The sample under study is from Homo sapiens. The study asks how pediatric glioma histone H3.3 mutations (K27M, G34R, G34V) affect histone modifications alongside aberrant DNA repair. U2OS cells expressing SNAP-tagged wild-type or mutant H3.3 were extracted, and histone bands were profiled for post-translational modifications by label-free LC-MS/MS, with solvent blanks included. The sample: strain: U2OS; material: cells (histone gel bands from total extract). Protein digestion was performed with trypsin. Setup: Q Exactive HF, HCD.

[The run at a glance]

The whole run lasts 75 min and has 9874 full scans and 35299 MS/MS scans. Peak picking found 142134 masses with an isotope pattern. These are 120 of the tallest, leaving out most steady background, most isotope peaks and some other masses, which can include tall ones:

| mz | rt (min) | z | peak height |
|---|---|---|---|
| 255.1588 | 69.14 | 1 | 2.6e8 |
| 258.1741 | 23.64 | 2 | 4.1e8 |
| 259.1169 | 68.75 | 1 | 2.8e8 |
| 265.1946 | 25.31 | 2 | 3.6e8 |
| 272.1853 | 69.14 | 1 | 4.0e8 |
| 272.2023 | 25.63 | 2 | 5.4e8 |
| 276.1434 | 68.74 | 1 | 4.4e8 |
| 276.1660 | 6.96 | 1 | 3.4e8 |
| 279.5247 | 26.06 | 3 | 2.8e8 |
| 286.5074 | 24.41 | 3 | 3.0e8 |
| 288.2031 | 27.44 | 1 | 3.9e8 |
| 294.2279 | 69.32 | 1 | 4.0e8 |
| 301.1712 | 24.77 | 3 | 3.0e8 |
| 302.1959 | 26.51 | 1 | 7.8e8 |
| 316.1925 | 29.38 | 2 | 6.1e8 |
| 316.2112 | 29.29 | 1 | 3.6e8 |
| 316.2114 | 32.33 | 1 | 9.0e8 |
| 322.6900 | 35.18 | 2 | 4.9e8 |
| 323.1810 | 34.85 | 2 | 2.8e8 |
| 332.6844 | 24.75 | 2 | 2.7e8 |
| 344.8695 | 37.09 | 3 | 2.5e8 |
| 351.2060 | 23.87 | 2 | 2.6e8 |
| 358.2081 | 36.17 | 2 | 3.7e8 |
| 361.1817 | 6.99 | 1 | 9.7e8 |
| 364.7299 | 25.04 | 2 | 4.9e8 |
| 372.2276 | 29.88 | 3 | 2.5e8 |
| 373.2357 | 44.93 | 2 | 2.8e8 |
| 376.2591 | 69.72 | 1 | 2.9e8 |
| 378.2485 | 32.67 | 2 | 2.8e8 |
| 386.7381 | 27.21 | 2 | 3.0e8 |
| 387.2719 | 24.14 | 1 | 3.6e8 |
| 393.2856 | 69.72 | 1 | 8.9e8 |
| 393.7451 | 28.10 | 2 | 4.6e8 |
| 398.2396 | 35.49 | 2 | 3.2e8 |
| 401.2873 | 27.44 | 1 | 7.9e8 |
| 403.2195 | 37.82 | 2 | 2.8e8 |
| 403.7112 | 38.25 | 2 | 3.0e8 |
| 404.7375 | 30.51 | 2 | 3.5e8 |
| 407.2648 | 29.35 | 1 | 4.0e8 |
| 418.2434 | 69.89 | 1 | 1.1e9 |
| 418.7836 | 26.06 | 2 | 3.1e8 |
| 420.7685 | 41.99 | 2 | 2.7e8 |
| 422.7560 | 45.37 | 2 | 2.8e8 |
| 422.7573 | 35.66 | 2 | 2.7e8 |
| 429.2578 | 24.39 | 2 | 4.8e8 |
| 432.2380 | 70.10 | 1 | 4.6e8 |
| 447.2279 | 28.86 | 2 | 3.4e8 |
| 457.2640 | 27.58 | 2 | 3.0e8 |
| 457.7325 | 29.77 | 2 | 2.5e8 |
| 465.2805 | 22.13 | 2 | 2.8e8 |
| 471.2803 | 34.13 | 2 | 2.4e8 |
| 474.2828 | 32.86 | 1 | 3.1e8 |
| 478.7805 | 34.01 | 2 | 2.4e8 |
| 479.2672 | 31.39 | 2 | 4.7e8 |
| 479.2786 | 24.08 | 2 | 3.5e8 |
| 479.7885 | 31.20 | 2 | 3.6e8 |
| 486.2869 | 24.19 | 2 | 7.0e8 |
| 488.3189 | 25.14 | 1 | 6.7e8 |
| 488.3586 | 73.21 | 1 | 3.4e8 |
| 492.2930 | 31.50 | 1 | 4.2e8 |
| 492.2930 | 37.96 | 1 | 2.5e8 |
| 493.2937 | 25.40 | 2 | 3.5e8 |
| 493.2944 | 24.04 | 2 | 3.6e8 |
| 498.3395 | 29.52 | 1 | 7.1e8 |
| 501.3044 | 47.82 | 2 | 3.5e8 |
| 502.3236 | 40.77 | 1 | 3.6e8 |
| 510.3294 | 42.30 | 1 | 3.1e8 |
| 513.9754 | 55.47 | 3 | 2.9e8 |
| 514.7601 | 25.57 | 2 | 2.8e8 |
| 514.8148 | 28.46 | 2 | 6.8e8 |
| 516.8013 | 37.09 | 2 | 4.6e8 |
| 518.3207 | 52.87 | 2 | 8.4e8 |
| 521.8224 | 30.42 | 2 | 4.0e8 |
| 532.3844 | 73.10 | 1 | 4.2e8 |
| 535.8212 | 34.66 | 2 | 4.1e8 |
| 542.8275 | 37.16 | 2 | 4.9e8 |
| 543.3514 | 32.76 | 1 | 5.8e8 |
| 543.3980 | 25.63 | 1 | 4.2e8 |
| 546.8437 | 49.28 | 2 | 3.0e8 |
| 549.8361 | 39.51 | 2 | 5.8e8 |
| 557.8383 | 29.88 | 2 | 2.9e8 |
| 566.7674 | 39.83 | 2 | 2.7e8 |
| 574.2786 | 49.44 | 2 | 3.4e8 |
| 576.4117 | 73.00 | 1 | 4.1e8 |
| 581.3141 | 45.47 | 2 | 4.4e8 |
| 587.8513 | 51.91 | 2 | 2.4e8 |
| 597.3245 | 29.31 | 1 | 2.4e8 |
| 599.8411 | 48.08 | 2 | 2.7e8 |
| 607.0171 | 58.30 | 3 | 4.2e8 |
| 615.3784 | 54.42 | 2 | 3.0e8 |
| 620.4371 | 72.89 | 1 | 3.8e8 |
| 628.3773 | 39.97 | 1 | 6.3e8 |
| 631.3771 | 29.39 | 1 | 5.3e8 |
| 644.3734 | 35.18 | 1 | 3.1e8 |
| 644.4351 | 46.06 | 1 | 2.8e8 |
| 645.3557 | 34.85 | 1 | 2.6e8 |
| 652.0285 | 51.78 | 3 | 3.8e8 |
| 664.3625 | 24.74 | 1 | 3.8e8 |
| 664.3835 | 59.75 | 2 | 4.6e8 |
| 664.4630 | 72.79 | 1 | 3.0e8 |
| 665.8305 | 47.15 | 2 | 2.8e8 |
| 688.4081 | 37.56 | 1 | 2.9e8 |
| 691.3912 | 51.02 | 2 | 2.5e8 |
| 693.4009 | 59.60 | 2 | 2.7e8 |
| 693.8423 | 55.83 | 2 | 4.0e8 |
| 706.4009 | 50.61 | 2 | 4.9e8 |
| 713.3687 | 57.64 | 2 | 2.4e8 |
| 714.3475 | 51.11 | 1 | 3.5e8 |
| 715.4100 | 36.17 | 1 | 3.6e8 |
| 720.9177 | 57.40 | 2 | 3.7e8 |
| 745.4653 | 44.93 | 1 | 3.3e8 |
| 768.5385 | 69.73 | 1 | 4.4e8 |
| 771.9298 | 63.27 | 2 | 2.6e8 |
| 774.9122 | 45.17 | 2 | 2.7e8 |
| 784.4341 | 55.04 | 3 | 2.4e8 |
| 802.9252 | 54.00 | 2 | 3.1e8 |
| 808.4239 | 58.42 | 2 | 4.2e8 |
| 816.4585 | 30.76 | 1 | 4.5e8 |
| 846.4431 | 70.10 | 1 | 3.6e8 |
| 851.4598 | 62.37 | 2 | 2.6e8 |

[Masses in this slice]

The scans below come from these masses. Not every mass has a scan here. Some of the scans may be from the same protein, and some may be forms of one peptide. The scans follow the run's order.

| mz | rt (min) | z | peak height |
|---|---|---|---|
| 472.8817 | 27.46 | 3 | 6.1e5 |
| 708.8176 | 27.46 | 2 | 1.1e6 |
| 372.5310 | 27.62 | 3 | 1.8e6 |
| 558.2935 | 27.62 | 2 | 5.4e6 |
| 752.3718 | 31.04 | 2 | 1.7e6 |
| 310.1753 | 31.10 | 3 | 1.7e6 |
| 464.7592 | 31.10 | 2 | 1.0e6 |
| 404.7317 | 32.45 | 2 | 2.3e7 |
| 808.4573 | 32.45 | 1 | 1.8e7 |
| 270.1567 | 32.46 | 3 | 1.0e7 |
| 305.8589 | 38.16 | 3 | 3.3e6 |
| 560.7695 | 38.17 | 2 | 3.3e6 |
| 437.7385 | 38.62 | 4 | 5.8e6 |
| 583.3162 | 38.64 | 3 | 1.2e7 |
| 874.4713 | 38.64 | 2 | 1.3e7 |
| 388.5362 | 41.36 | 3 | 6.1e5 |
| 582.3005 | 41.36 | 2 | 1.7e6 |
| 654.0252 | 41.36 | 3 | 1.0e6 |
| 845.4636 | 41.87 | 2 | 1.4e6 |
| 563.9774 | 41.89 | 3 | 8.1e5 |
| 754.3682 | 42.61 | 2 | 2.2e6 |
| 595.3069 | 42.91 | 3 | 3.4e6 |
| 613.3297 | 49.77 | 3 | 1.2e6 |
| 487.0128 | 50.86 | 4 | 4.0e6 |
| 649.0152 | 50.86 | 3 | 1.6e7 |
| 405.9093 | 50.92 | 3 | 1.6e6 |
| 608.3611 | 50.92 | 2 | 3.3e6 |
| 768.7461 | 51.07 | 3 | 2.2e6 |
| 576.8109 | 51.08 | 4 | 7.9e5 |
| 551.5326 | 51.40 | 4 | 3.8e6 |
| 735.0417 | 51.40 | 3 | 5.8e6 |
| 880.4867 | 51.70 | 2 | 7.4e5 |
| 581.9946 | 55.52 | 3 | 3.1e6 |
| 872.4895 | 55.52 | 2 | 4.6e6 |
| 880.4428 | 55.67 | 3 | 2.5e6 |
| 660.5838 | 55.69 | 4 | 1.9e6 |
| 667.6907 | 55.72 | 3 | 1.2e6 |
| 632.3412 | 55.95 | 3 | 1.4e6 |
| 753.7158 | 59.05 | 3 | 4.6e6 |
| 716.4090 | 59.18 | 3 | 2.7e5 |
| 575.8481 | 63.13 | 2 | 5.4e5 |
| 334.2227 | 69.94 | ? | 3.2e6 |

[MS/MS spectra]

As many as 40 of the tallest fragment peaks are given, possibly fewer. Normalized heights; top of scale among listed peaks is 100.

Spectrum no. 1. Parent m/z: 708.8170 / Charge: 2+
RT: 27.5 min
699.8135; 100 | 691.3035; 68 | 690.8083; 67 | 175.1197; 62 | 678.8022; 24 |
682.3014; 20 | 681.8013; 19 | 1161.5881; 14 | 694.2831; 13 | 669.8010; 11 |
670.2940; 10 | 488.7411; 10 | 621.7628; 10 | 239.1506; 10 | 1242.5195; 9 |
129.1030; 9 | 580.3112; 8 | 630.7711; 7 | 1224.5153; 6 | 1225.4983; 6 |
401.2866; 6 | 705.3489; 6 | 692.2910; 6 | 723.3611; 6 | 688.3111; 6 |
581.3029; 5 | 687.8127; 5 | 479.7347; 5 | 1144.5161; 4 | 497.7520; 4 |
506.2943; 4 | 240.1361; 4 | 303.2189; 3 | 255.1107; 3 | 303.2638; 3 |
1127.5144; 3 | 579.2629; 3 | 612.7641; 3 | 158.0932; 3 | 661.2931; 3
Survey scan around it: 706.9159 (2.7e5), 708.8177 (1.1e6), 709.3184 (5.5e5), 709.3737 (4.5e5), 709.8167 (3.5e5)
Interpretation: GYSDRDGYGRDR - 90%
From: RNA-binding motif protein, X chromosome (RBMX, P38159)
Assigned peaks: 158.0932 (y(1)-NH3); 175.1197 (y(1)); 488.7411 (y(8)-H2O++); 497.7520 (y(8)++); 579.2629 (b(5)); 612.7641 (b(11)-H2O++); 621.7628 (b(11)++); 694.2831 (b(6)); 699.8135 (parent-H2O++); 705.3489 (y(6)-H2O); 723.3611 (y(6)); 1224.5153 (b(11)-H2O); 1225.4983 (b(11)-NH3); 1242.5195 (b(11))

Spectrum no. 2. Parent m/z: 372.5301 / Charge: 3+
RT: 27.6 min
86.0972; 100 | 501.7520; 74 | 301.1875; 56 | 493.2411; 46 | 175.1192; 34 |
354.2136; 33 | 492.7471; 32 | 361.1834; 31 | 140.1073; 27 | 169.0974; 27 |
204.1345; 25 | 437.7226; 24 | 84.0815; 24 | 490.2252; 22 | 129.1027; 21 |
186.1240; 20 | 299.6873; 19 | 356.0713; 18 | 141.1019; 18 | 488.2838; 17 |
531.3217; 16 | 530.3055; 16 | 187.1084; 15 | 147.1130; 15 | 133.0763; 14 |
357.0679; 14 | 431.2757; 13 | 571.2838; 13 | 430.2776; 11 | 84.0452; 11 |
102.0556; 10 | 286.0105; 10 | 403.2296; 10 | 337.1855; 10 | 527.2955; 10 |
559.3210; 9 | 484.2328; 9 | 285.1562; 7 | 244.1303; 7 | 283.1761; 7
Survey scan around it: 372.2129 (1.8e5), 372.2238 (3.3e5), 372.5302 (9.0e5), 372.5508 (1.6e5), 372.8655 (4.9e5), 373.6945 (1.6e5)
Interpretation: LQREVEGER - 99%
From: Isoform 2 of Tropomyosin alpha-3 chain (TPM3, P06753-2) (or a close relative)
Assigned peaks: 84.0452 (E-H2O immonium); 86.0972 (L/I immonium); 102.0556 (E immonium); 175.1192 (y(1)); 361.1834 (y(3)); 437.7226 (y(7)++); 490.2252 (y(4)); 492.7471 (y(8)-H2O++); 493.2411 (y(8)-NH3++); 501.7520 (y(8)++); 527.2955 (b(4)); 571.2838 (y(5)-H2O)

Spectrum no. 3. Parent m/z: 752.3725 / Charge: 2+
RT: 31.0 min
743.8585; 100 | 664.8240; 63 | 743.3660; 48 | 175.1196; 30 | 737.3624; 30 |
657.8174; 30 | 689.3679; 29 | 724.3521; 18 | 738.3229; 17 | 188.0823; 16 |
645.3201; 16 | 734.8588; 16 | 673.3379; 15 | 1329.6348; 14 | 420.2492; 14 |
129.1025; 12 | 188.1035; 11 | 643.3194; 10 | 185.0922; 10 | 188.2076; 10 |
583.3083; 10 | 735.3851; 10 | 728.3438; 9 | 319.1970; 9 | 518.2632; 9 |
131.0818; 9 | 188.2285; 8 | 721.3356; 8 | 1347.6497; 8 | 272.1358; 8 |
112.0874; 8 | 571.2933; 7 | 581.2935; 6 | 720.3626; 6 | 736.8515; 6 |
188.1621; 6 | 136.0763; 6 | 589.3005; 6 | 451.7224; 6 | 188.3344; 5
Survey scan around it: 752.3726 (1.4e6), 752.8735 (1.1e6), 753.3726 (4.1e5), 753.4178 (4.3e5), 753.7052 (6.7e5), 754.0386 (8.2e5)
Interpretation: SAPSGPVR[Methyl]SSSGMGGR - 35%
From: RNA-binding motif protein, X chromosome (RBMX, P38159), if the peptide is right
Assigned peaks: 112.0874 (R-NH3 immonium); 131.0818 (a(2)); 175.1196 (y(1)); 185.0922 (int. PS); 272.1358 (y(3)-NH3); 581.2935 (y(12)++); 664.8240 (y(14)-NH3++); 673.3379 (y(14)++); 738.3229 (y(8)); 743.3660 (parent-H2O++); 743.8585 (parent-NH3++); 1329.6348 (b(15))

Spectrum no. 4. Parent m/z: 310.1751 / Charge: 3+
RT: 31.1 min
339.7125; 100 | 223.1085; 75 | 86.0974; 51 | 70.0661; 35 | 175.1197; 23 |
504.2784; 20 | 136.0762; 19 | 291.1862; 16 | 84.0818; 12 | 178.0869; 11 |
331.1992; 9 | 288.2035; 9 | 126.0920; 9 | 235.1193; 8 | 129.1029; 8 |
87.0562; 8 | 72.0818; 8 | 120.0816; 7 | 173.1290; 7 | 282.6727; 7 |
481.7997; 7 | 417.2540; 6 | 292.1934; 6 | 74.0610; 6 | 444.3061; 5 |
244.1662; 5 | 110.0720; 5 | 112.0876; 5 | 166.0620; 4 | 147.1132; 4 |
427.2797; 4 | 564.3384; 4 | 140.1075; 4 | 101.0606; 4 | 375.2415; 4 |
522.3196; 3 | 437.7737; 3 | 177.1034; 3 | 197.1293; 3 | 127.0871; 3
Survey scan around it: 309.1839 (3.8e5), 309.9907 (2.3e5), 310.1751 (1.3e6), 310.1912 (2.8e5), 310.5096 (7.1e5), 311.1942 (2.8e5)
Interpretation: SYPHLRR - 98%
From: Annexin A6 (ANXA6, P08133)
Assigned peaks: 70.0661 (P immonium); 86.0974 (L/I immonium); 110.0720 (H immonium); 112.0876 (R-NH3 immonium); 136.0762 (Y immonium); 175.1197 (y(1)); 223.1085 (a(2)); 235.1193 (int. PH); 282.6727 (y(4)-NH3++); 291.1862 (y(4)++); 331.1992 (y(5)-NH3++); 339.7125 (y(5)++); 427.2797 (y(3)-NH3); 444.3061 (y(3)); 564.3384 (y(4)-NH3)

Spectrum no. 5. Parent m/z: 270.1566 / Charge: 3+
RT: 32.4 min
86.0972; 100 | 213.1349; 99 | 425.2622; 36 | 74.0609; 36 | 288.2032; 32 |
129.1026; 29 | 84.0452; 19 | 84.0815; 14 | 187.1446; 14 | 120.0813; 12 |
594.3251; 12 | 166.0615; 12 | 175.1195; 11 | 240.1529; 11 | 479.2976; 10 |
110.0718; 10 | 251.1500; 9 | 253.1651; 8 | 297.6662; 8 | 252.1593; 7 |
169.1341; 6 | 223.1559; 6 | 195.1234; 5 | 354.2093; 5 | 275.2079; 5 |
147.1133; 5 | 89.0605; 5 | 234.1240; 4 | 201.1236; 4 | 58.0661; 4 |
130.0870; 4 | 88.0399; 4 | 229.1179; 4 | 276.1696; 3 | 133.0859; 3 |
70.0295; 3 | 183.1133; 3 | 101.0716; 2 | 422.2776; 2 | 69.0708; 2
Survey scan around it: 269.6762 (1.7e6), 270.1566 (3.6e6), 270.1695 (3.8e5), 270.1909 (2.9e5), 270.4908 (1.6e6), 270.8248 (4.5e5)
Interpretation: TLDGFKK - 99%
From: Protein disulfide-isomerase (P4HB, P07237)
Assigned peaks: 74.0609 (y(1)++); 84.0815 (K-NH3 immonium); 86.0972 (L/I immonium); 88.0399 (D immonium); 120.0813 (F immonium); 129.1026 (y(1)-H2O); 130.0870 (y(1)-NH3); 147.1133 (y(1)); 187.1446 (a(2)); 240.1529 (y(4)++); 275.2079 (y(2)); 297.6662 (y(5)++); 354.2093 (y(6)++); 422.2776 (y(3)); 479.2976 (y(4)); 594.3251 (y(5))

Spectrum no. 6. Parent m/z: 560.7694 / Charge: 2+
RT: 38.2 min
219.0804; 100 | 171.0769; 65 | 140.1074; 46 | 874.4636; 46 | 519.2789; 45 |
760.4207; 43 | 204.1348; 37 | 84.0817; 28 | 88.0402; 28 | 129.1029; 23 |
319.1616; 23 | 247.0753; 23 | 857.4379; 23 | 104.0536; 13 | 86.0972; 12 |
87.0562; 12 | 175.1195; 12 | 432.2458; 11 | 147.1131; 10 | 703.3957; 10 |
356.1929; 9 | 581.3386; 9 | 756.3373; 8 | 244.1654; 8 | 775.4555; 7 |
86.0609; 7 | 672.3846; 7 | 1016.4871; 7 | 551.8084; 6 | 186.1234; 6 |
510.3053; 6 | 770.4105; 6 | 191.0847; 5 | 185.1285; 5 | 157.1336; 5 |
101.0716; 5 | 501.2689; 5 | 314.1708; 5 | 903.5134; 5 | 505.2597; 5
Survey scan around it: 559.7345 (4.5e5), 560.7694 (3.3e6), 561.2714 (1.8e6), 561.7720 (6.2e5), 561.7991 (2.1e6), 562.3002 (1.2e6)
Interpretation: DMNGK[Propionyl]SLDGK - 90%
From: RNA-binding motif protein, X chromosome (RBMX, P38159) (or a close relative)
Assigned peaks: 84.0817 (K-NH3 immonium); 86.0972 (L/I immonium); 87.0562 (N immonium); 88.0402 (a(1)); 104.0536 (M immonium); 129.1029 (y(1)-H2O); 147.1131 (y(1)); 186.1234 (y(2)-H2O); 204.1348 (y(2)); 219.0804 (a(2)); 247.0753 (b(2)); 319.1616 (y(3)); 356.1929 (int. NGK[Propionyl]); 432.2458 (y(4)); 501.2689 (y(5)-H2O); 519.2789 (y(5)); 703.3957 (y(6)); 760.4207 (y(7)); 857.4379 (y(8)-NH3); 874.4636 (y(8))

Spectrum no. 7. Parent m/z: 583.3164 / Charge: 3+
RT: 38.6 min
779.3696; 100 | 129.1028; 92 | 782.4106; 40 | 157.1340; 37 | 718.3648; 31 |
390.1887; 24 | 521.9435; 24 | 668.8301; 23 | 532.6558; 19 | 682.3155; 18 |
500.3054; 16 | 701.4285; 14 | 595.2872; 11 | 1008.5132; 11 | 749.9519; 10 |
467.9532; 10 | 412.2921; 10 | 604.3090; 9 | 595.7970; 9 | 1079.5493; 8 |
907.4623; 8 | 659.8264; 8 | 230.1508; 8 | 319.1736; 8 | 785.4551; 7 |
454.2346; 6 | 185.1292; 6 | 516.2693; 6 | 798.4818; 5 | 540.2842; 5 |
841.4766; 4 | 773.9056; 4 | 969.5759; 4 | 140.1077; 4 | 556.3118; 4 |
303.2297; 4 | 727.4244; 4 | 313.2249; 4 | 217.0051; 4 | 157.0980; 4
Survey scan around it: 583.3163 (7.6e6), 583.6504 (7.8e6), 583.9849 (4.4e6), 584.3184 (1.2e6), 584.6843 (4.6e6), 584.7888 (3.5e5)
Interpretation: AIKVEQATKPSFESGR - 99%
From: RNA-binding motif protein, X chromosome (RBMX, P38159)
Assigned peaks: 157.1340 (a(2)); 185.1292 (b(2)); 230.1508 (int. TK); 313.2249 (b(3)); 319.1736 (y(3)); 390.1887 (y(7)++); 412.2921 (b(4)); 454.2346 (y(8)++); 521.9435 (y(14)+++); 540.2842 (y(10)++); 595.2872 (y(5)); 595.7970 (y(11)-NH3++); 604.3090 (y(11)++); 659.8264 (y(12)-H2O++); 668.8301 (y(12)++); 682.3155 (y(6)); 718.3648 (y(13)++); 773.9056 (y(14)-NH3++); 779.3696 (y(7)); 782.4106 (y(14)++); 841.4766 (b(8)); 907.4623 (y(8)); 969.5759 (b(9)); 1008.5132 (y(9)); 1079.5493 (y(10))

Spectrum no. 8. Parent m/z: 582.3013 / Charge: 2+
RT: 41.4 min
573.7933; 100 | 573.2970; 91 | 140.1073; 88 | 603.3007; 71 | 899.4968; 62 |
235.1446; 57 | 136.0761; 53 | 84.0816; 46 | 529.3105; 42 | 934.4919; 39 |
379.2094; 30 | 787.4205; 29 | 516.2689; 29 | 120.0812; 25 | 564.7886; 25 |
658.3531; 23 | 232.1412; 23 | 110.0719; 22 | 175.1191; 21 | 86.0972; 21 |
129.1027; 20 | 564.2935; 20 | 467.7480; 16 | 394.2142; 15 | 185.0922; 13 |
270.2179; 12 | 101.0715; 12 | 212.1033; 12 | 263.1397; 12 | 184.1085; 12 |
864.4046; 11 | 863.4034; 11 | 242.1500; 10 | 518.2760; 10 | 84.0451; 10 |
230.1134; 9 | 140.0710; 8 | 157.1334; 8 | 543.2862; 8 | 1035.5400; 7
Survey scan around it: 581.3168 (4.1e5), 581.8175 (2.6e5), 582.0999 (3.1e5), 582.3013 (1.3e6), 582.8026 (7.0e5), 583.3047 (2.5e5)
Interpretation: QTFK[Propionyl]SHFGR - 90%
From: Annexin A6 (ANXA6, P08133)
Assigned peaks: 84.0451 (Q-NH3 immonium); 101.0715 (a(1)); 110.0719 (H immonium); 120.0812 (F immonium); 175.1191 (y(1)); 212.1033 (b(2)-H2O); 230.1134 (b(2)); 232.1412 (y(2)); 379.2094 (y(3)); 394.2142 (y(6)++); 467.7480 (y(7)++); 516.2689 (y(4)); 518.2760 (y(8)++); 573.2970 (parent-H2O++); 573.7933 (parent-NH3++); 603.3007 (y(5)); 787.4205 (y(6)); 934.4919 (y(7)); 1035.5400 (y(8))

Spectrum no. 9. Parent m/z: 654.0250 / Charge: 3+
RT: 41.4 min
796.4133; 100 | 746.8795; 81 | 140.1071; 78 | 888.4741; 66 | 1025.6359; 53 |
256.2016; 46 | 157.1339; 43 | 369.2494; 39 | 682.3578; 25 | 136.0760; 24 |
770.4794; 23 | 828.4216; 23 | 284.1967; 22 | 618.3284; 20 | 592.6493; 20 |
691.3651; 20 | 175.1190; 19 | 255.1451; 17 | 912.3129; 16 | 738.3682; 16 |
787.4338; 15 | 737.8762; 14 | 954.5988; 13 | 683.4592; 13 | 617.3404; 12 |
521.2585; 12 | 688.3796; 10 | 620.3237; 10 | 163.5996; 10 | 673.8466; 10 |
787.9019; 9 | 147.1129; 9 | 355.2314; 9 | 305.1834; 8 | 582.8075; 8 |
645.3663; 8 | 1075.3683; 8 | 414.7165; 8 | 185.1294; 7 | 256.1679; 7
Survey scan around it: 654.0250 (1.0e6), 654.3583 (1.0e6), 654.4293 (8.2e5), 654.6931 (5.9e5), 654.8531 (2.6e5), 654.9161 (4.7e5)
Interpretation: AIK[Propionyl]VEQATKPSFESGRR - 40%
From: RNA-binding motif protein, X chromosome (RBMX, P38159), if the peptide is right
Assigned peaks: 157.1339 (a(2)); 175.1190 (y(1)); 185.1294 (b(2)); 256.2016 (int. K[Propionyl]V-CO); 284.1967 (int. K[Propionyl]V); 369.2494 (b(3)); 582.8075 (y(10)++); 592.6493 (y(15)+++); 618.3284 (y(11)++); 673.8466 (y(12)-NH3++); 682.3578 (y(12)++); 737.8762 (y(13)-H2O++); 738.3682 (y(13)-NH3++); 746.8795 (y(13)++); 787.9019 (y(14)-NH3++); 796.4133 (y(14)++); 888.4741 (y(15)++)

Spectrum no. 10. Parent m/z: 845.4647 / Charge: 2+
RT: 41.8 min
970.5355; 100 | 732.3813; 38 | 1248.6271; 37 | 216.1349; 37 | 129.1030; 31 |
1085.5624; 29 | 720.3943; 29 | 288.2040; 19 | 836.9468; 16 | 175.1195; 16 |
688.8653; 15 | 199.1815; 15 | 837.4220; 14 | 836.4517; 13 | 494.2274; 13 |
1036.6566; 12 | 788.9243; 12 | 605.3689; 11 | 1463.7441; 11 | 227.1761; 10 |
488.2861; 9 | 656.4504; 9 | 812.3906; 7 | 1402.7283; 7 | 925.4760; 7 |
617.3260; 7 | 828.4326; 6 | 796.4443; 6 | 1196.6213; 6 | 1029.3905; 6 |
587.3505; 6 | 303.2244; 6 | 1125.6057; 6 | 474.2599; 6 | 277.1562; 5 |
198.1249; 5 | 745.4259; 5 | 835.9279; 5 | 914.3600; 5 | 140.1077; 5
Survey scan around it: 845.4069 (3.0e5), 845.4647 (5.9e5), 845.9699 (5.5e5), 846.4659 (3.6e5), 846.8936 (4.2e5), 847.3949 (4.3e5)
Interpretation: LLSKYDPQKEAELR - 99%
From: Calponin-2 (CNN2, Q99439)
Assigned peaks: 175.1195 (y(1)); 198.1249 (int. SK-H2O); 199.1815 (a(2)); 216.1349 (int. SK); 227.1761 (b(2)); 288.2040 (y(2)); 488.2861 (y(4)); 494.2274 (int. SKYD); 605.3689 (b(5)); 617.3260 (y(5)); 688.8653 (y(11)++); 720.3943 (b(6)); 732.3813 (y(12)++); 745.4259 (y(6)); 788.9243 (y(13)++); 836.9468 (parent-NH3++); 970.5355 (y(8)); 1085.5624 (y(9)); 1248.6271 (y(10)); 1402.7283 (b(12)); 1463.7441 (y(12))

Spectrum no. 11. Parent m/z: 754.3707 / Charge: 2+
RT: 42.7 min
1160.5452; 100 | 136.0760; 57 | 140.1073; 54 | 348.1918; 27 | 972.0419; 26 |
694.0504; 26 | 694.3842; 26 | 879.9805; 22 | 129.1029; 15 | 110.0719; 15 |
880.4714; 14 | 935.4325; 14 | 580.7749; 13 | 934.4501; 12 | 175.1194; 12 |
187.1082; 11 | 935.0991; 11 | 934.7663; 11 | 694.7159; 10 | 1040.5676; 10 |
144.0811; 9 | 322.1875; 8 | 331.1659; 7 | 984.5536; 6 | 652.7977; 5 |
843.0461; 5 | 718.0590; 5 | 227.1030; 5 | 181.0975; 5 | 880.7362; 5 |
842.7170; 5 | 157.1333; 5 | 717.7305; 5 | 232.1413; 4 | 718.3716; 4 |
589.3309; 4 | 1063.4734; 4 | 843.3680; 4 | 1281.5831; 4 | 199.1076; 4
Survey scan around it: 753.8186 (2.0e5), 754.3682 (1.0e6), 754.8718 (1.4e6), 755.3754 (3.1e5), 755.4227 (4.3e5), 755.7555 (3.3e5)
Interpretation: YK[Propionyl]PESEELTAER - 90%
From: Protein disulfide-isomerase (P4HB, P07237)
Assigned peaks: 136.0760 (Y immonium); 175.1194 (y(1)); 199.1076 (int. PE-CO); 227.1030 (int. PE); 331.1659 (b(2)-NH3); 348.1918 (b(2)); 580.7749 (y(10)++); 589.3309 (y(5)); 718.3716 (y(6)); 934.4501 (y(8)); 1160.5452 (y(10))

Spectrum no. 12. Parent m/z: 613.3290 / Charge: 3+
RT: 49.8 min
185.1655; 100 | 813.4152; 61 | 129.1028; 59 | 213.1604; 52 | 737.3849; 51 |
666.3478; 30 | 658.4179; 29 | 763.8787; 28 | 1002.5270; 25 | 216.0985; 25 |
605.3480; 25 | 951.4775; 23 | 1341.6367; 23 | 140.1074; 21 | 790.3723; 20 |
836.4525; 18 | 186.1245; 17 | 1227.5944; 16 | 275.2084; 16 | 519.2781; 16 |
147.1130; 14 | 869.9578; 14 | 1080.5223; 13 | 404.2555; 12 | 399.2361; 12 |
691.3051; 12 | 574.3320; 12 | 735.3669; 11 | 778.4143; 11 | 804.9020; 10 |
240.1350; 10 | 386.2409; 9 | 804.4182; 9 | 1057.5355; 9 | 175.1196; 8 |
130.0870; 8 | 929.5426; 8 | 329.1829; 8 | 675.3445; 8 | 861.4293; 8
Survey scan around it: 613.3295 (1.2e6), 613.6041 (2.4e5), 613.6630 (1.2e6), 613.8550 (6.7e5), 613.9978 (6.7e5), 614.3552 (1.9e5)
Interpretation: VLVGKNFEDVAFDEKK - 99%
From: Protein disulfide-isomerase (P4HB, P07237)
Assigned peaks: 129.1028 (y(1)-H2O); 130.0870 (y(1)-NH3); 147.1130 (y(1)); 185.1655 (a(2)); 186.1245 (int. GK); 213.1604 (b(2)); 275.2084 (y(2)); 386.2409 (y(3)-H2O); 399.2361 (int. VGKN); 404.2555 (y(3)); 519.2781 (y(4)); 666.3478 (y(5)); 735.3669 (y(12)++); 737.3849 (y(6)); 763.8787 (y(13)++); 804.9020 (y(14)-NH3++); 813.4152 (y(14)++); 836.4525 (y(7)); 869.9578 (y(15)++); 951.4775 (y(8)); 1002.5270 (b(9)); 1080.5223 (y(9)); 1227.5944 (y(10)); 1341.6367 (y(11))

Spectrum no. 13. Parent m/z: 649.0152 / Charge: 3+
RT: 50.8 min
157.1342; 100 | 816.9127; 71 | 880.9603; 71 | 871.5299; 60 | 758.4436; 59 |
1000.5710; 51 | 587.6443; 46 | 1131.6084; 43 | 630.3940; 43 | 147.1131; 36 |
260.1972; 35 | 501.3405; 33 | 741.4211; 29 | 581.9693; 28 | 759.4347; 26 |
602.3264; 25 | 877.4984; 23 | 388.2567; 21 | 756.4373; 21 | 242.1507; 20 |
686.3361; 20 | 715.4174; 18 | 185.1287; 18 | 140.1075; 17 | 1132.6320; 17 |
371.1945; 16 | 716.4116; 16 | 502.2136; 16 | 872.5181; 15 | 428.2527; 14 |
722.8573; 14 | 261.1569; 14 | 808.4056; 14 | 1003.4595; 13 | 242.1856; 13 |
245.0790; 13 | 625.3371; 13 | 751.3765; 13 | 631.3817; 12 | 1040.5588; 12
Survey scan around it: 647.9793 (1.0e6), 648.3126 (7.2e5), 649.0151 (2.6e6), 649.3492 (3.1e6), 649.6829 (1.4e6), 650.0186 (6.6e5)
Interpretation: ALKDEEKMELQEIQLK - 99%
From: Isoform 2 of Tropomyosin alpha-3 chain (TPM3, P06753-2) (or a close relative)
Assigned peaks: 147.1131 (y(1)); 157.1342 (a(2)); 185.1287 (b(2)); 242.1507 (int. LQ); 242.1856 (y(2)-H2O); 245.0790 (int. DE); 260.1972 (y(2)); 371.1945 (int. ELQ); 388.2567 (y(3)); 428.2527 (b(4)); 501.3405 (y(4)); 502.2136 (int. KDEE); 587.6443 (y(14)+++); 625.3371 (y(15)+++); 686.3361 (b(6)); 722.8573 (b(12)++); 741.4211 (y(6)-NH3); 758.4436 (y(6)); 808.4056 (y(13)-NH3++); 816.9127 (y(13)++); 871.5299 (y(7)); 880.9603 (y(14)++); 1000.5710 (y(8)); 1131.6084 (y(9))

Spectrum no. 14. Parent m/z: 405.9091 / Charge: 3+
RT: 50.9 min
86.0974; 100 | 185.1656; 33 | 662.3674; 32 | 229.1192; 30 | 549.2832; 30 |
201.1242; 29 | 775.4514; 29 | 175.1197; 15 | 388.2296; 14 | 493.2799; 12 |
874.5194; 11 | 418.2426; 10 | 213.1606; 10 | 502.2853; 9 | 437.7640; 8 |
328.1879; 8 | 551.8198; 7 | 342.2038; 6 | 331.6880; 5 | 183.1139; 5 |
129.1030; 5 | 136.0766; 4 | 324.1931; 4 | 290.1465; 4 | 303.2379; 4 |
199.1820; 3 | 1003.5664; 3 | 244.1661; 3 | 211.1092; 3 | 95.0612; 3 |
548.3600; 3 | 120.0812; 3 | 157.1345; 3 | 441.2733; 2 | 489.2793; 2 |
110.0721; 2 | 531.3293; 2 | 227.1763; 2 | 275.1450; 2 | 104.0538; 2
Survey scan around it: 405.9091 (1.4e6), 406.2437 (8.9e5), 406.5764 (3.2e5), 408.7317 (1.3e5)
Interpretation: IVEVLLMKDR - 99%
From: RNA-binding motif protein, X chromosome (RBMX, P38159) (or a close relative)
Assigned peaks: 86.0974 (L/I immonium); 104.0538 (M immonium); 175.1197 (y(1)); 185.1656 (a(2)); 199.1820 (int. LL-CO); 201.1242 (int. VE-CO); 211.1092 (int. VE-H2O); 213.1606 (b(2)); 227.1763 (int. LL); 229.1192 (int. VE); 275.1450 (y(4)++); 290.1465 (y(2)); 324.1931 (b(3)-H2O); 328.1879 (int. VEV); 331.6880 (y(5)++); 342.2038 (b(3)); 388.2296 (y(6)++); 418.2426 (y(3)); 437.7640 (y(7)++); 441.2733 (b(4)); 493.2799 (y(8)-H2O++); 502.2853 (y(8)++); 549.2832 (y(4)); 551.8198 (y(9)++); 662.3674 (y(5)); 775.4514 (y(6)); 874.5194 (y(7)); 1003.5664 (y(8))

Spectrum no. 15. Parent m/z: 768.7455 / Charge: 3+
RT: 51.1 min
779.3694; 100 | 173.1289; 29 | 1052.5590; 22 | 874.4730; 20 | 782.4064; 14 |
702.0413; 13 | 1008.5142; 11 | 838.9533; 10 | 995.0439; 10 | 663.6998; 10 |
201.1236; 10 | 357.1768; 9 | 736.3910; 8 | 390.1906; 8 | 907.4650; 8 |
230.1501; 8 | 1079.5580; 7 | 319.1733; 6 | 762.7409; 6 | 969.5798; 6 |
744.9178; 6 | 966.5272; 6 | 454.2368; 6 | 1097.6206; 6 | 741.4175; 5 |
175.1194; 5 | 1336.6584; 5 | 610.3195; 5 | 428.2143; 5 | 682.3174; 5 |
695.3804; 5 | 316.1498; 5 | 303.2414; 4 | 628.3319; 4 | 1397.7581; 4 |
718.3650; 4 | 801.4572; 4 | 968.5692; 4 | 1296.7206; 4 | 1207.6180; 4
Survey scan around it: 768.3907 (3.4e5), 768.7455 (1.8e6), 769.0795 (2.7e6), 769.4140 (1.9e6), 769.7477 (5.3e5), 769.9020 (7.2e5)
Against scan 7, the neutral mass is about 556.29 Da heavier. The peaks in common include that scan's y(7), y(7)++, y(8), y(8)++, y(9), y(10), y(13)++ and y(14)++. Shifted by that mass: that scan's b(2) to 741.4175 (b(7) here), b(8) to 1397.7581 (b(13) here).
Interpretation: SLDGK[Propionyl]AIKVEQATKPSFESGR - 90%
From: RNA-binding motif protein, X chromosome (RBMX, P38159)
Assigned peaks: 173.1289 (a(2)); 175.1194 (y(1)); 201.1236 (b(2)); 230.1501 (int. TK); 316.1498 (b(3)); 319.1733 (y(3)); 357.1768 (int. DGK[Propionyl]); 390.1906 (y(7)++); 428.2143 (int. DGK[Propionyl]A); 454.2368 (y(8)++); 610.3195 (b(6)-H2O); 628.3319 (b(6)); 663.6998 (y(18)+++); 682.3174 (y(6)); 702.0413 (y(19)+++); 718.3650 (y(13)++); 741.4175 (b(7)); 762.7409 (parent-H2O+++); 779.3694 (y(7)); 782.4064 (y(14)++); 838.9533 (y(15)++); 874.4730 (y(16)++); 907.4650 (y(8)); 966.5272 (y(17)++); 995.0439 (y(18)++); 1008.5142 (y(9)); 1052.5590 (y(19)++); 1079.5580 (y(10)); 1097.6206 (b(10)); 1207.6180 (y(11)); 1296.7206 (b(12)); 1336.6584 (y(12)); 1397.7581 (b(13))

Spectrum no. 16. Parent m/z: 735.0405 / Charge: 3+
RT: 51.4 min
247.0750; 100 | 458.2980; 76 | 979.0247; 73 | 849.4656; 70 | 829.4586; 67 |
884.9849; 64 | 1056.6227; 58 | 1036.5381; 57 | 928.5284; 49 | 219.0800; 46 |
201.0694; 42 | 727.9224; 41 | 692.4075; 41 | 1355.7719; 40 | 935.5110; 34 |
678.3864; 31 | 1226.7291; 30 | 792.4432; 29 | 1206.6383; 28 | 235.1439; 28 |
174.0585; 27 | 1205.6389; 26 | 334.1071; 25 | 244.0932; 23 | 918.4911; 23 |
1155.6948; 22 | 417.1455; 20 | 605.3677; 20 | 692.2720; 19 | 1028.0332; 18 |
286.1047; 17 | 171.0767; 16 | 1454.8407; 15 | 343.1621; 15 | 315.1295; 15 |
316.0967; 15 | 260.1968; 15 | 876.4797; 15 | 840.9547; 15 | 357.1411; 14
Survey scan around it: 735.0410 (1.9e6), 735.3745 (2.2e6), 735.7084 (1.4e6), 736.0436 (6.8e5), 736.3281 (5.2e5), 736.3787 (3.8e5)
Interpretation: MDSTANEVEAVKVHSFPTLK - 99%
From: Protein disulfide-isomerase (P4HB, P07237)
Assigned peaks: 219.0800 (a(2)); 244.0932 (int. NE); 247.0750 (b(2)); 260.1968 (y(2)); 315.1295 (int. ANE); 316.0967 (b(3)-H2O); 334.1071 (b(3)); 343.1621 (int. NEV); 417.1455 (b(4)-H2O); 458.2980 (y(4)); 605.3677 (y(5)); 678.3864 (y(12)++); 727.9224 (y(13)++); 792.4432 (y(14)++); 829.4586 (y(7)); 840.9547 (y(15)-NH3++); 849.4656 (y(15)++); 876.4797 (y(16)-NH3++); 884.9849 (y(16)++); 928.5284 (y(8)); 935.5110 (y(17)++); 979.0247 (y(18)++); 1028.0332 (y(19)-NH3++); 1036.5381 (y(19)++); 1056.6227 (y(9)); 1155.6948 (y(10)); 1226.7291 (y(11)); 1355.7719 (y(12)); 1454.8407 (y(13))

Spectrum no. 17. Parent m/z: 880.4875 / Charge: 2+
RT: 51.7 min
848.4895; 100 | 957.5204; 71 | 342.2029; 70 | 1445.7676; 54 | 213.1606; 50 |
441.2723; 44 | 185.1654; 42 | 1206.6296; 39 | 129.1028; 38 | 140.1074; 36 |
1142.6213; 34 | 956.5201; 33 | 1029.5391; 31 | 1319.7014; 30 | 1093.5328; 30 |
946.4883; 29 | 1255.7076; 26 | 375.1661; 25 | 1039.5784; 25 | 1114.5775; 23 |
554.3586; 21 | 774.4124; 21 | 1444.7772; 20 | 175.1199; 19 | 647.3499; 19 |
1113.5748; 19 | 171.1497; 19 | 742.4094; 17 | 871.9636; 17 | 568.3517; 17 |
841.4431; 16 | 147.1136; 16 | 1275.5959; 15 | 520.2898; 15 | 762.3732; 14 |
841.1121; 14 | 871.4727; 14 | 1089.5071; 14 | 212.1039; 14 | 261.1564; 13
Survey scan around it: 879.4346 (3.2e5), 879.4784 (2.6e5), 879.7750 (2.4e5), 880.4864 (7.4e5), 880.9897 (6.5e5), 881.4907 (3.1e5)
Against scan 14, this peptide measures about 544.25 Da heavier. The peaks in common include that scan's b(2), b(3) and b(4). Shifted by that mass, divided by the ion's charge: scan 14's y(4) to 1093.5328 (y(8) here), y(5) to 1206.6296 (y(9) here), y(6) to 1319.7014 (y(10) here), y(8)++ to 774.4124 (y(12)++ here).
Interpretation: IVEVLLM[Oxidation]K[Propionyl]DRETNK - 90%
From: RNA-binding motif protein, X chromosome (RBMX, P38159) (or a close relative)
Assigned peaks: 129.1028 (y(1)-H2O); 147.1136 (y(1)); 185.1654 (a(2)); 213.1606 (b(2)); 261.1564 (y(2)); 342.2029 (b(3)); 441.2723 (b(4)); 554.3586 (b(5)); 647.3499 (y(5)); 742.4094 (y(12)-CH4SO++); 762.3732 (y(6)); 774.4124 (y(12)++); 848.4895 (parent-CH4SO++); 946.4883 (y(7)); 1029.5391 (y(8)-CH4SO); 1093.5328 (y(8)); 1142.6213 (y(9)-CH4SO); 1206.6296 (y(9)); 1255.7076 (y(10)-CH4SO); 1319.7014 (y(10))

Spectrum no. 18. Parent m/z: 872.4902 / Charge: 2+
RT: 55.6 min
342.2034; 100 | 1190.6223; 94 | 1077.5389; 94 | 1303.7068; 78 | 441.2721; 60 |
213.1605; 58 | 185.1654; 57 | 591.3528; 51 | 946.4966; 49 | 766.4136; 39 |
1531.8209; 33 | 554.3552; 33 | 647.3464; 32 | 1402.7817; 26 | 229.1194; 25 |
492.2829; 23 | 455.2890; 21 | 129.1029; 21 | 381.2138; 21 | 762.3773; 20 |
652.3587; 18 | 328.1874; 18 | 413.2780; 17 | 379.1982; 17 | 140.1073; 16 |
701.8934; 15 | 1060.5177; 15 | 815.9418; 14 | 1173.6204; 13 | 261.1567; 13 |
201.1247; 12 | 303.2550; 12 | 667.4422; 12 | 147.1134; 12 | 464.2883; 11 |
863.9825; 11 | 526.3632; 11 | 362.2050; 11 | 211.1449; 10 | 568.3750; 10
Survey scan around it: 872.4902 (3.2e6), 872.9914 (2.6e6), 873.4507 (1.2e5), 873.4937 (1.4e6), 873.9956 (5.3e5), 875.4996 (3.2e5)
Relative to scan 17, this peptide measures about 15.99 Da lighter. Recurring here: that scan's b(3), b(4), b(5), y(1), y(2), y(5), y(6) and y(7). Moved by the same mass, divided by the ion's charge: that scan's y(8) to 1077.5389, y(9) to 1190.6223, y(10) to 1303.7068, y(12)++ to 766.4136.
Interpretation: IVEVLLMK[Propionyl]DRETNK - 90%
From: RNA-binding motif protein, X chromosome (RBMX, P38159) (or a close relative)
Assigned peaks: 129.1029 (y(1)-H2O); 147.1134 (y(1)); 185.1654 (a(2)); 201.1247 (int. VE-CO); 213.1605 (b(2)); 229.1194 (int. VE); 261.1567 (y(2)); 328.1874 (int. VEV); 342.2034 (b(3)); 362.2050 (y(3)); 413.2780 (a(4)); 441.2721 (b(4)); 455.2890 (int. EVLL); 526.3632 (a(5)); 554.3552 (b(5)); 647.3464 (y(5)); 652.3587 (y(10)++); 667.4422 (b(6)); 701.8934 (y(11)++); 762.3773 (y(6)); 766.4136 (y(12)++); 815.9418 (y(13)++); 863.9825 (parent-NH3++); 946.4966 (y(7)); 1060.5177 (y(8)-NH3); 1077.5389 (y(8)); 1190.6223 (y(9)); 1303.7068 (y(10)); 1402.7817 (y(11)); 1531.8209 (y(12))

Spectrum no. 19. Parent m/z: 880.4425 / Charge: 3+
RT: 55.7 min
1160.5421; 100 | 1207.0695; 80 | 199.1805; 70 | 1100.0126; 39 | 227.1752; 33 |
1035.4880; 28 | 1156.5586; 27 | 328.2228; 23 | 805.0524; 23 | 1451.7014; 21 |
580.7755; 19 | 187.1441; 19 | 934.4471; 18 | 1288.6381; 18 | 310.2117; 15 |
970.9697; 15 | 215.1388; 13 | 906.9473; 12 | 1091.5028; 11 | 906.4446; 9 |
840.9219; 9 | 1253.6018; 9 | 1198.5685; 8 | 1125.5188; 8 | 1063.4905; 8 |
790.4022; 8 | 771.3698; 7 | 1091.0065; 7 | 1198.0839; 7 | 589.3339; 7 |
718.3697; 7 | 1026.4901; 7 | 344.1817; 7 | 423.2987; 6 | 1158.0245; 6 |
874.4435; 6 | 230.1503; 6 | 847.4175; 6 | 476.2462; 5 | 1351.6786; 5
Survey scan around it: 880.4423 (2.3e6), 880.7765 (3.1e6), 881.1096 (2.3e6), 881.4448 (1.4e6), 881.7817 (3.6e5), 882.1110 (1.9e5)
Compared with scan 11, the neutral mass is about 1131.58 Da heavier. Shared peaks include that scan's y(5), y(6), y(8), y(10) and y(10)++.
Interpretation: LITLEEEMTKYKPESEELTAER - 99%
From: Protein disulfide-isomerase (P4HB, P07237)
Assigned peaks: 187.1441 (int. IT-CO); 199.1805 (a(2)); 215.1388 (int. IT); 227.1752 (b(2)); 230.1503 (int. TK); 310.2117 (b(3)-H2O); 328.2228 (b(3)); 344.1817 (int. TLE); 423.2987 (b(4)-H2O); 476.2462 (y(4)); 580.7755 (y(10)++); 589.3339 (y(5)); 718.3697 (y(6)); 771.3698 (y(19)+++); 790.4022 (y(13)++); 805.0524 (y(20)+++); 840.9219 (y(14)++); 847.4175 (y(7)); 874.4435 (parent-H2O+++); 906.4446 (y(15)++); 906.9473 (y(15)++ isotope); 934.4471 (y(8)); 970.9697 (y(16)++); 1026.4901 (y(17)-H2O++); 1035.4880 (y(17)++); 1063.4905 (y(9)); 1091.0065 (y(18)-H2O++); 1091.5028 (y(18)-NH3++); 1100.0126 (y(18)++); 1156.5586 (y(19)++); 1160.5421 (y(10)); 1198.5685 (y(20)-NH3++); 1207.0695 (y(20)++); 1288.6381 (y(11)); 1351.6786 (b(11)); 1451.7014 (y(12))

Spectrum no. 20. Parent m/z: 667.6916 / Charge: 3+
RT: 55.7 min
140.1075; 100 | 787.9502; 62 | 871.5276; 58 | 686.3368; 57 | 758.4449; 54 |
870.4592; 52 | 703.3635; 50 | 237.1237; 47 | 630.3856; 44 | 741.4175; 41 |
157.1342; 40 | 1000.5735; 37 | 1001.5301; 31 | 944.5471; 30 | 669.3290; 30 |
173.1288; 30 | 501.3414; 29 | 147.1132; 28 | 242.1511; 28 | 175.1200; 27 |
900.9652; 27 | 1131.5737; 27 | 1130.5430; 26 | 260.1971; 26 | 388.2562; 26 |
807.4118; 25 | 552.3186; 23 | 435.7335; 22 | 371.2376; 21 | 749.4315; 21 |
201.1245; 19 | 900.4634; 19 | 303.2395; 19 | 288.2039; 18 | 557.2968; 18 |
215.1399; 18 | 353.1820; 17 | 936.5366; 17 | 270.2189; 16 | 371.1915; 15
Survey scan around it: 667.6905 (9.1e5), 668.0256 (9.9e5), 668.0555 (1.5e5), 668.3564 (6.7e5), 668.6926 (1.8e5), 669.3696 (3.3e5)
Against scan 13, the neutral mass is about 56.03 Da heavier. The peaks in common include scan 13's b(6), y(1), y(2), y(3), y(4), y(6), y(7) and y(8).
Interpretation: ALKDEEK[Propionyl]MELQEIQLK - 90%
From: Isoform 2 of Tropomyosin alpha-3 chain (TPM3, P06753-2) (or a close relative)
Assigned peaks: 147.1132 (y(1)); 157.1342 (a(2)); 242.1511 (int. LQ); 260.1971 (y(2)); 353.1820 (int. ELQ-H2O); 371.1915 (int. ELQ); 388.2562 (y(3)); 435.7335 (b(7)++); 501.3414 (y(4)); 557.2968 (b(5)); 630.3856 (y(5)); 686.3368 (b(6)); 741.4175 (y(6)-NH3); 758.4449 (y(6)); 807.4118 (b(13)++); 870.4592 (b(7)); 871.5276 (y(7)); 900.4634 (y(14)-NH3++); 900.9652 (y(14)-NH3++ isotope); 1000.5735 (y(8)); 1130.5430 (b(9))

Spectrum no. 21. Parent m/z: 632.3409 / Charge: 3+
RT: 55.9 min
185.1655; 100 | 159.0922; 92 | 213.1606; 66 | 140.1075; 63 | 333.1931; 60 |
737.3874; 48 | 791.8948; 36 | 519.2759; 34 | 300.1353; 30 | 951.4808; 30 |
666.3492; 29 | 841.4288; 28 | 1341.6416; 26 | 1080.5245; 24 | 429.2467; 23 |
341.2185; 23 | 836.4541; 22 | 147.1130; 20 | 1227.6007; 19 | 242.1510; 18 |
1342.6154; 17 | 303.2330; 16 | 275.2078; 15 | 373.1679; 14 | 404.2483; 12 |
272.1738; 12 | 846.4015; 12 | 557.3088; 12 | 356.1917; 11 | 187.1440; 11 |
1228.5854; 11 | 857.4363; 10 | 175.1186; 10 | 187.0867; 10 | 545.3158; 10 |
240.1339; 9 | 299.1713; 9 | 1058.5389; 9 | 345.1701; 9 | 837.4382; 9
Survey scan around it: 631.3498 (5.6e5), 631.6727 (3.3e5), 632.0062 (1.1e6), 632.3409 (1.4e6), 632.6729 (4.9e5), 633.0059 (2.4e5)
Interpretation: VLVGK[Propionyl]NFEDVAFDEKK selected as M+1 - 90%
From: Protein disulfide-isomerase (P4HB, P07237)
Assigned peaks: 147.1130 (y(1)); 185.1655 (a(2)); 213.1606 (b(2)); 242.1510 (int. GK[Propionyl]); 275.2078 (y(2)); 299.1713 (int. K[Propionyl]N); 341.2185 (int. VGK[Propionyl]); 356.1917 (int. GK[Propionyl]N); 404.2483 (y(3)); 519.2759 (y(4)); 666.3492 (y(5)); 737.3874 (y(6)); 791.8948 (y(13)++); 836.4541 (y(7)); 841.4288 (y(14)++); 951.4808 (y(8)); 1080.5245 (y(9)); 1227.6007 (y(10)); 1341.6416 (y(11))

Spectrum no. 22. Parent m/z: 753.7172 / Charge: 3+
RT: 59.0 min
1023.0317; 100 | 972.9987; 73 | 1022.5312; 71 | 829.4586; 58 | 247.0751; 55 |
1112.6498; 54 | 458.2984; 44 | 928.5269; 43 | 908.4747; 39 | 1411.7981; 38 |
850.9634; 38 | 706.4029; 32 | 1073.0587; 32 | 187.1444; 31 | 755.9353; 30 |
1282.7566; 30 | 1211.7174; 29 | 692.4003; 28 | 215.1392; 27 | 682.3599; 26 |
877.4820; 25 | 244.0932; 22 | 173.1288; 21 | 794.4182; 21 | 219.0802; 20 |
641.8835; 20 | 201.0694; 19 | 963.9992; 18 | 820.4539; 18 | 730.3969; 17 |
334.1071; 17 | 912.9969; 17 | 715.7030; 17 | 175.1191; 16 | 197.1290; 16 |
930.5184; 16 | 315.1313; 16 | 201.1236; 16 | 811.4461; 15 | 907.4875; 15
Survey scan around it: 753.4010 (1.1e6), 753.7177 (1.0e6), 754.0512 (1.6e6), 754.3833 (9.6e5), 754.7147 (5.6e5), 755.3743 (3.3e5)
Against scan 16, this peptide measures about 56.03 Da heavier. Recurring here: that scan's b(2), b(3), y(4), y(7) and y(8). Shifted by that mass, divided by the ion's charge: that scan's y(9) to 1112.6498, y(10) to 1211.7174, y(11) to 1282.7566, y(12) to 1411.7981, y(12)++ to 706.4029.
Interpretation: MDSTANEVEAVK[Propionyl]VHSFPTLK - 90%
From: Protein disulfide-isomerase (P4HB, P07237)
Assigned peaks: 187.1444 (int. TL-CO); 197.1290 (int. TL-H2O); 215.1392 (int. TL); 219.0802 (a(2)); 244.0932 (int. NE); 247.0751 (b(2)); 315.1313 (int. ANE); 334.1071 (b(3)); 458.2984 (y(4)); 641.8835 (y(11)++); 692.4003 (y(6)); 706.4029 (y(12)++); 755.9353 (y(13)++); 811.4461 (y(7)-H2O); 820.4539 (y(14)++); 829.4586 (y(7)); 877.4820 (y(15)++); 912.9969 (y(16)++); 928.5269 (y(8)); 1112.6498 (y(9)); 1211.7174 (y(10)); 1282.7566 (y(11)); 1411.7981 (y(12))

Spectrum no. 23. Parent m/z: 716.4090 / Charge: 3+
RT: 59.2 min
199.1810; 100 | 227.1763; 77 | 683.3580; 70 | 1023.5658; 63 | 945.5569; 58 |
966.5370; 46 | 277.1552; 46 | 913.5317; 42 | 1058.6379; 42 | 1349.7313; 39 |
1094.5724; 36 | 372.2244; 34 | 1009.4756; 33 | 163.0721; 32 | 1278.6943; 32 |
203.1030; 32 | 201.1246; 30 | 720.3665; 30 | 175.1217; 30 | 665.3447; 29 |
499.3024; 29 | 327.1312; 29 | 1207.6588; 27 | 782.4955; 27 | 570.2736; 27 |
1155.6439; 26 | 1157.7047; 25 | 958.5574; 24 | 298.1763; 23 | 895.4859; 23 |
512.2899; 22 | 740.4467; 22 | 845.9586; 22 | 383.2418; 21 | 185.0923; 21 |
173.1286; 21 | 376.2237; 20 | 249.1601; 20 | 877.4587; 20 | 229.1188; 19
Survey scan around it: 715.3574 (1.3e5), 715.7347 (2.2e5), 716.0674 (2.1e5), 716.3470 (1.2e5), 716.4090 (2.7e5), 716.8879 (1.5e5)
Interpretation: IIVEGGGAVAALQAMK[Propionyl]AHPQK selected as M+2 - 40%
From: Armadillo repeat-containing protein 6 (ARMC6, Q6NXE6), if the peptide is right
Assigned peaks: 199.1810 (a(2)); 227.1763 (b(2)); 372.2244 (y(3)); 845.9586 (y(17)++); 895.4859 (y(7)); 966.5370 (y(8)); 1094.5724 (y(9)); 1207.6588 (y(10)); 1278.6943 (y(11)); 1349.7313 (y(12))

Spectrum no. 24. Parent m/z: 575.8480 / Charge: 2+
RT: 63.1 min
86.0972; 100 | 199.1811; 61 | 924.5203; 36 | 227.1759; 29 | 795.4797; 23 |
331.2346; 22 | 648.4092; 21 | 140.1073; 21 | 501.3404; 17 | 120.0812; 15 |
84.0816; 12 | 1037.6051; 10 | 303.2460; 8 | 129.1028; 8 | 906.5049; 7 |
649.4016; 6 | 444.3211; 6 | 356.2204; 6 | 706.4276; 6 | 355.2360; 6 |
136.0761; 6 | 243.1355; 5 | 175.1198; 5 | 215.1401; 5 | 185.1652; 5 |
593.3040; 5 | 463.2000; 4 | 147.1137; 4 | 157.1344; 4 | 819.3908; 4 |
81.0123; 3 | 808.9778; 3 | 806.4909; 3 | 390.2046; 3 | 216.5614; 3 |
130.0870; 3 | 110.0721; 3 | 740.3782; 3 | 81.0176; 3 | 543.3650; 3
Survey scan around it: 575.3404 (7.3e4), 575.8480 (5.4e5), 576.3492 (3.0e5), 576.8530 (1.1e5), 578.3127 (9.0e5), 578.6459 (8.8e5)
Interpretation: ILEFFGLK[Propionyl]K - 90%
From: Protein disulfide-isomerase (P4HB, P07237)
Assigned peaks: 84.0816 (K-NH3 immonium); 86.0972 (L/I immonium); 120.0812 (F immonium); 129.1028 (y(1)-H2O); 130.0870 (y(1)-NH3); 147.1137 (y(1)); 199.1811 (a(2)); 215.1401 (int. LE-CO); 227.1759 (b(2)); 243.1355 (int. LE); 331.2346 (y(2)); 355.2360 (int. GLK[Propionyl]); 356.2204 (b(3)); 390.2046 (int. LEF); 444.3211 (y(3)); 501.3404 (y(4)); 648.4092 (y(5)); 795.4797 (y(6)); 906.5049 (y(7)-H2O); 924.5203 (y(7)); 1037.6051 (y(8))

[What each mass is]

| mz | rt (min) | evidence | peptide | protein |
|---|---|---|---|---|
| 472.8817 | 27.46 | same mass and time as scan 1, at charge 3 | GYSDRDGYGRDR | RBMX |
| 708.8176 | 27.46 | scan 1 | GYSDRDGYGRDR | RBMX |
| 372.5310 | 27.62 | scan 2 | LQREVEGER | TPM3 (or a close relative) |
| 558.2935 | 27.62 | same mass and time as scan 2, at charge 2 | LQREVEGER | TPM3 (or a close relative) |
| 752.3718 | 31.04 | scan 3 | SAPSGPVR[Methyl]SSSGMGGR (only a guess) | RBMX, if the peptide is right |
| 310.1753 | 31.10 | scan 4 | SYPHLRR | ANXA6 |
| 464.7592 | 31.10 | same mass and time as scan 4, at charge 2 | SYPHLRR | ANXA6 |
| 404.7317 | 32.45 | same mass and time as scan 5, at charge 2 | TLDGFKK | P4HB |
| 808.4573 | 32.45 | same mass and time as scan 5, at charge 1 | TLDGFKK | P4HB |
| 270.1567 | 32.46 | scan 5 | TLDGFKK | P4HB |
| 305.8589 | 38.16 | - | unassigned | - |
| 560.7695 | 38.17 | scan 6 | DMNGK[Propionyl]SLDGK | RBMX (or a close relative) |
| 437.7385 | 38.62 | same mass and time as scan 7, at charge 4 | AIKVEQATKPSFESGR | RBMX |
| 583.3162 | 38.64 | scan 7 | AIKVEQATKPSFESGR | RBMX |
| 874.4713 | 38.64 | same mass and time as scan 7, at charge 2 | AIKVEQATKPSFESGR | RBMX |
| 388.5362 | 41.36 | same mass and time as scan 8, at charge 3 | QTFK[Propionyl]SHFGR | ANXA6 |
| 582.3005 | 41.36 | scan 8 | QTFK[Propionyl]SHFGR | ANXA6 |
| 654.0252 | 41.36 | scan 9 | AIK[Propionyl]VEQATKPSFESGRR (only a guess) | RBMX, if the peptide is right |
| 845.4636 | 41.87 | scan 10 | LLSKYDPQKEAELR | CNN2 |
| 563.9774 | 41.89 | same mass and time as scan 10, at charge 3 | LLSKYDPQKEAELR | CNN2 |
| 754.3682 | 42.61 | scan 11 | YK[Propionyl]PESEELTAER | P4HB |
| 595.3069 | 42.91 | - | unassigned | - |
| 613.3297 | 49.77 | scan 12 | VLVGKNFEDVAFDEKK | P4HB |
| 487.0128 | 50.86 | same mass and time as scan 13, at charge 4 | ALKDEEKMELQEIQLK | TPM3 (or a close relative) |
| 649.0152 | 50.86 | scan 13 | ALKDEEKMELQEIQLK | TPM3 (or a close relative) |
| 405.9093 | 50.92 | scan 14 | IVEVLLMKDR | RBMX (or a close relative) |
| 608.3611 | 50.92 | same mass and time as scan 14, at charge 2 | IVEVLLMKDR | RBMX (or a close relative) |
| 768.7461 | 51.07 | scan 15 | SLDGK[Propionyl]AIKVEQATKPSFESGR | RBMX |
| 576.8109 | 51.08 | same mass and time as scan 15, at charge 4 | SLDGK[Propionyl]AIKVEQATKPSFESGR | RBMX |
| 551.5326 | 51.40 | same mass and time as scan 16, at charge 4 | MDSTANEVEAVKVHSFPTLK | P4HB |
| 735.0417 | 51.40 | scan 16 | MDSTANEVEAVKVHSFPTLK | P4HB |
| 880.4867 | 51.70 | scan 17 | IVEVLLM[Oxidation]K[Propionyl]DRETNK | RBMX (or a close relative) |
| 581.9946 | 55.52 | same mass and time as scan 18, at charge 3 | IVEVLLMK[Propionyl]DRETNK | RBMX (or a close relative) |
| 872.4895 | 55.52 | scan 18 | IVEVLLMK[Propionyl]DRETNK | RBMX (or a close relative) |
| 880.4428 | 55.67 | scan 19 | LITLEEEMTKYKPESEELTAER | P4HB |
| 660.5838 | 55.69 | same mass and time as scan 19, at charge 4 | LITLEEEMTKYKPESEELTAER | P4HB |
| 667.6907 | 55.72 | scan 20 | ALKDEEK[Propionyl]MELQEIQLK | TPM3 (or a close relative) |
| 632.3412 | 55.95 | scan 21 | VLVGK[Propionyl]NFEDVAFDEKK selected as M+1 | P4HB |
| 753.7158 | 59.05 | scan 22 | MDSTANEVEAVK[Propionyl]VHSFPTLK | P4HB |
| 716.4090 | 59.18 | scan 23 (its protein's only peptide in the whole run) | IIVEGGGAVAALQAMK[Propionyl]AHPQK selected as M+2 (only a guess) | ARMC6, if the peptide is right (rests on one peptide) |
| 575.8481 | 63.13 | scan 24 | ILEFFGLK[Propionyl]K | P4HB |
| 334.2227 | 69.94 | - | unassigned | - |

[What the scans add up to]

- Scans 1, 6, 7, 14, 15, 17 and 18: 6 peptides of RNA-binding motif protein, X chromosome (RBMX, P38159). These scans cover residues 34-47, 68-93 and 259-270 of its 391 residues. 3 of the peptides could also come from a close relative. Scans 3 and 9 may belong here too.
- Scans 2, 13 and 20: 2 peptides of Isoform 2 of Tropomyosin alpha-3 chain (TPM3, P06753-2). These scans cover residues 31-39 and 98-113 of its 248 residues. Each could also come from a close relative.
- Scans 4 and 8: 2 peptides of Annexin A6 (ANXA6, P08133). These scans cover residues 403-411 and 555-561 of its 673 residues.
- Scans 5, 11, 12, 16, 19, 21, 22 and 24: 6 peptides of Protein disulfide-isomerase (P4HB, P07237). These scans cover residues 301-309, 317-338, 371-386, 425-444 and 462-468 of its 508 residues.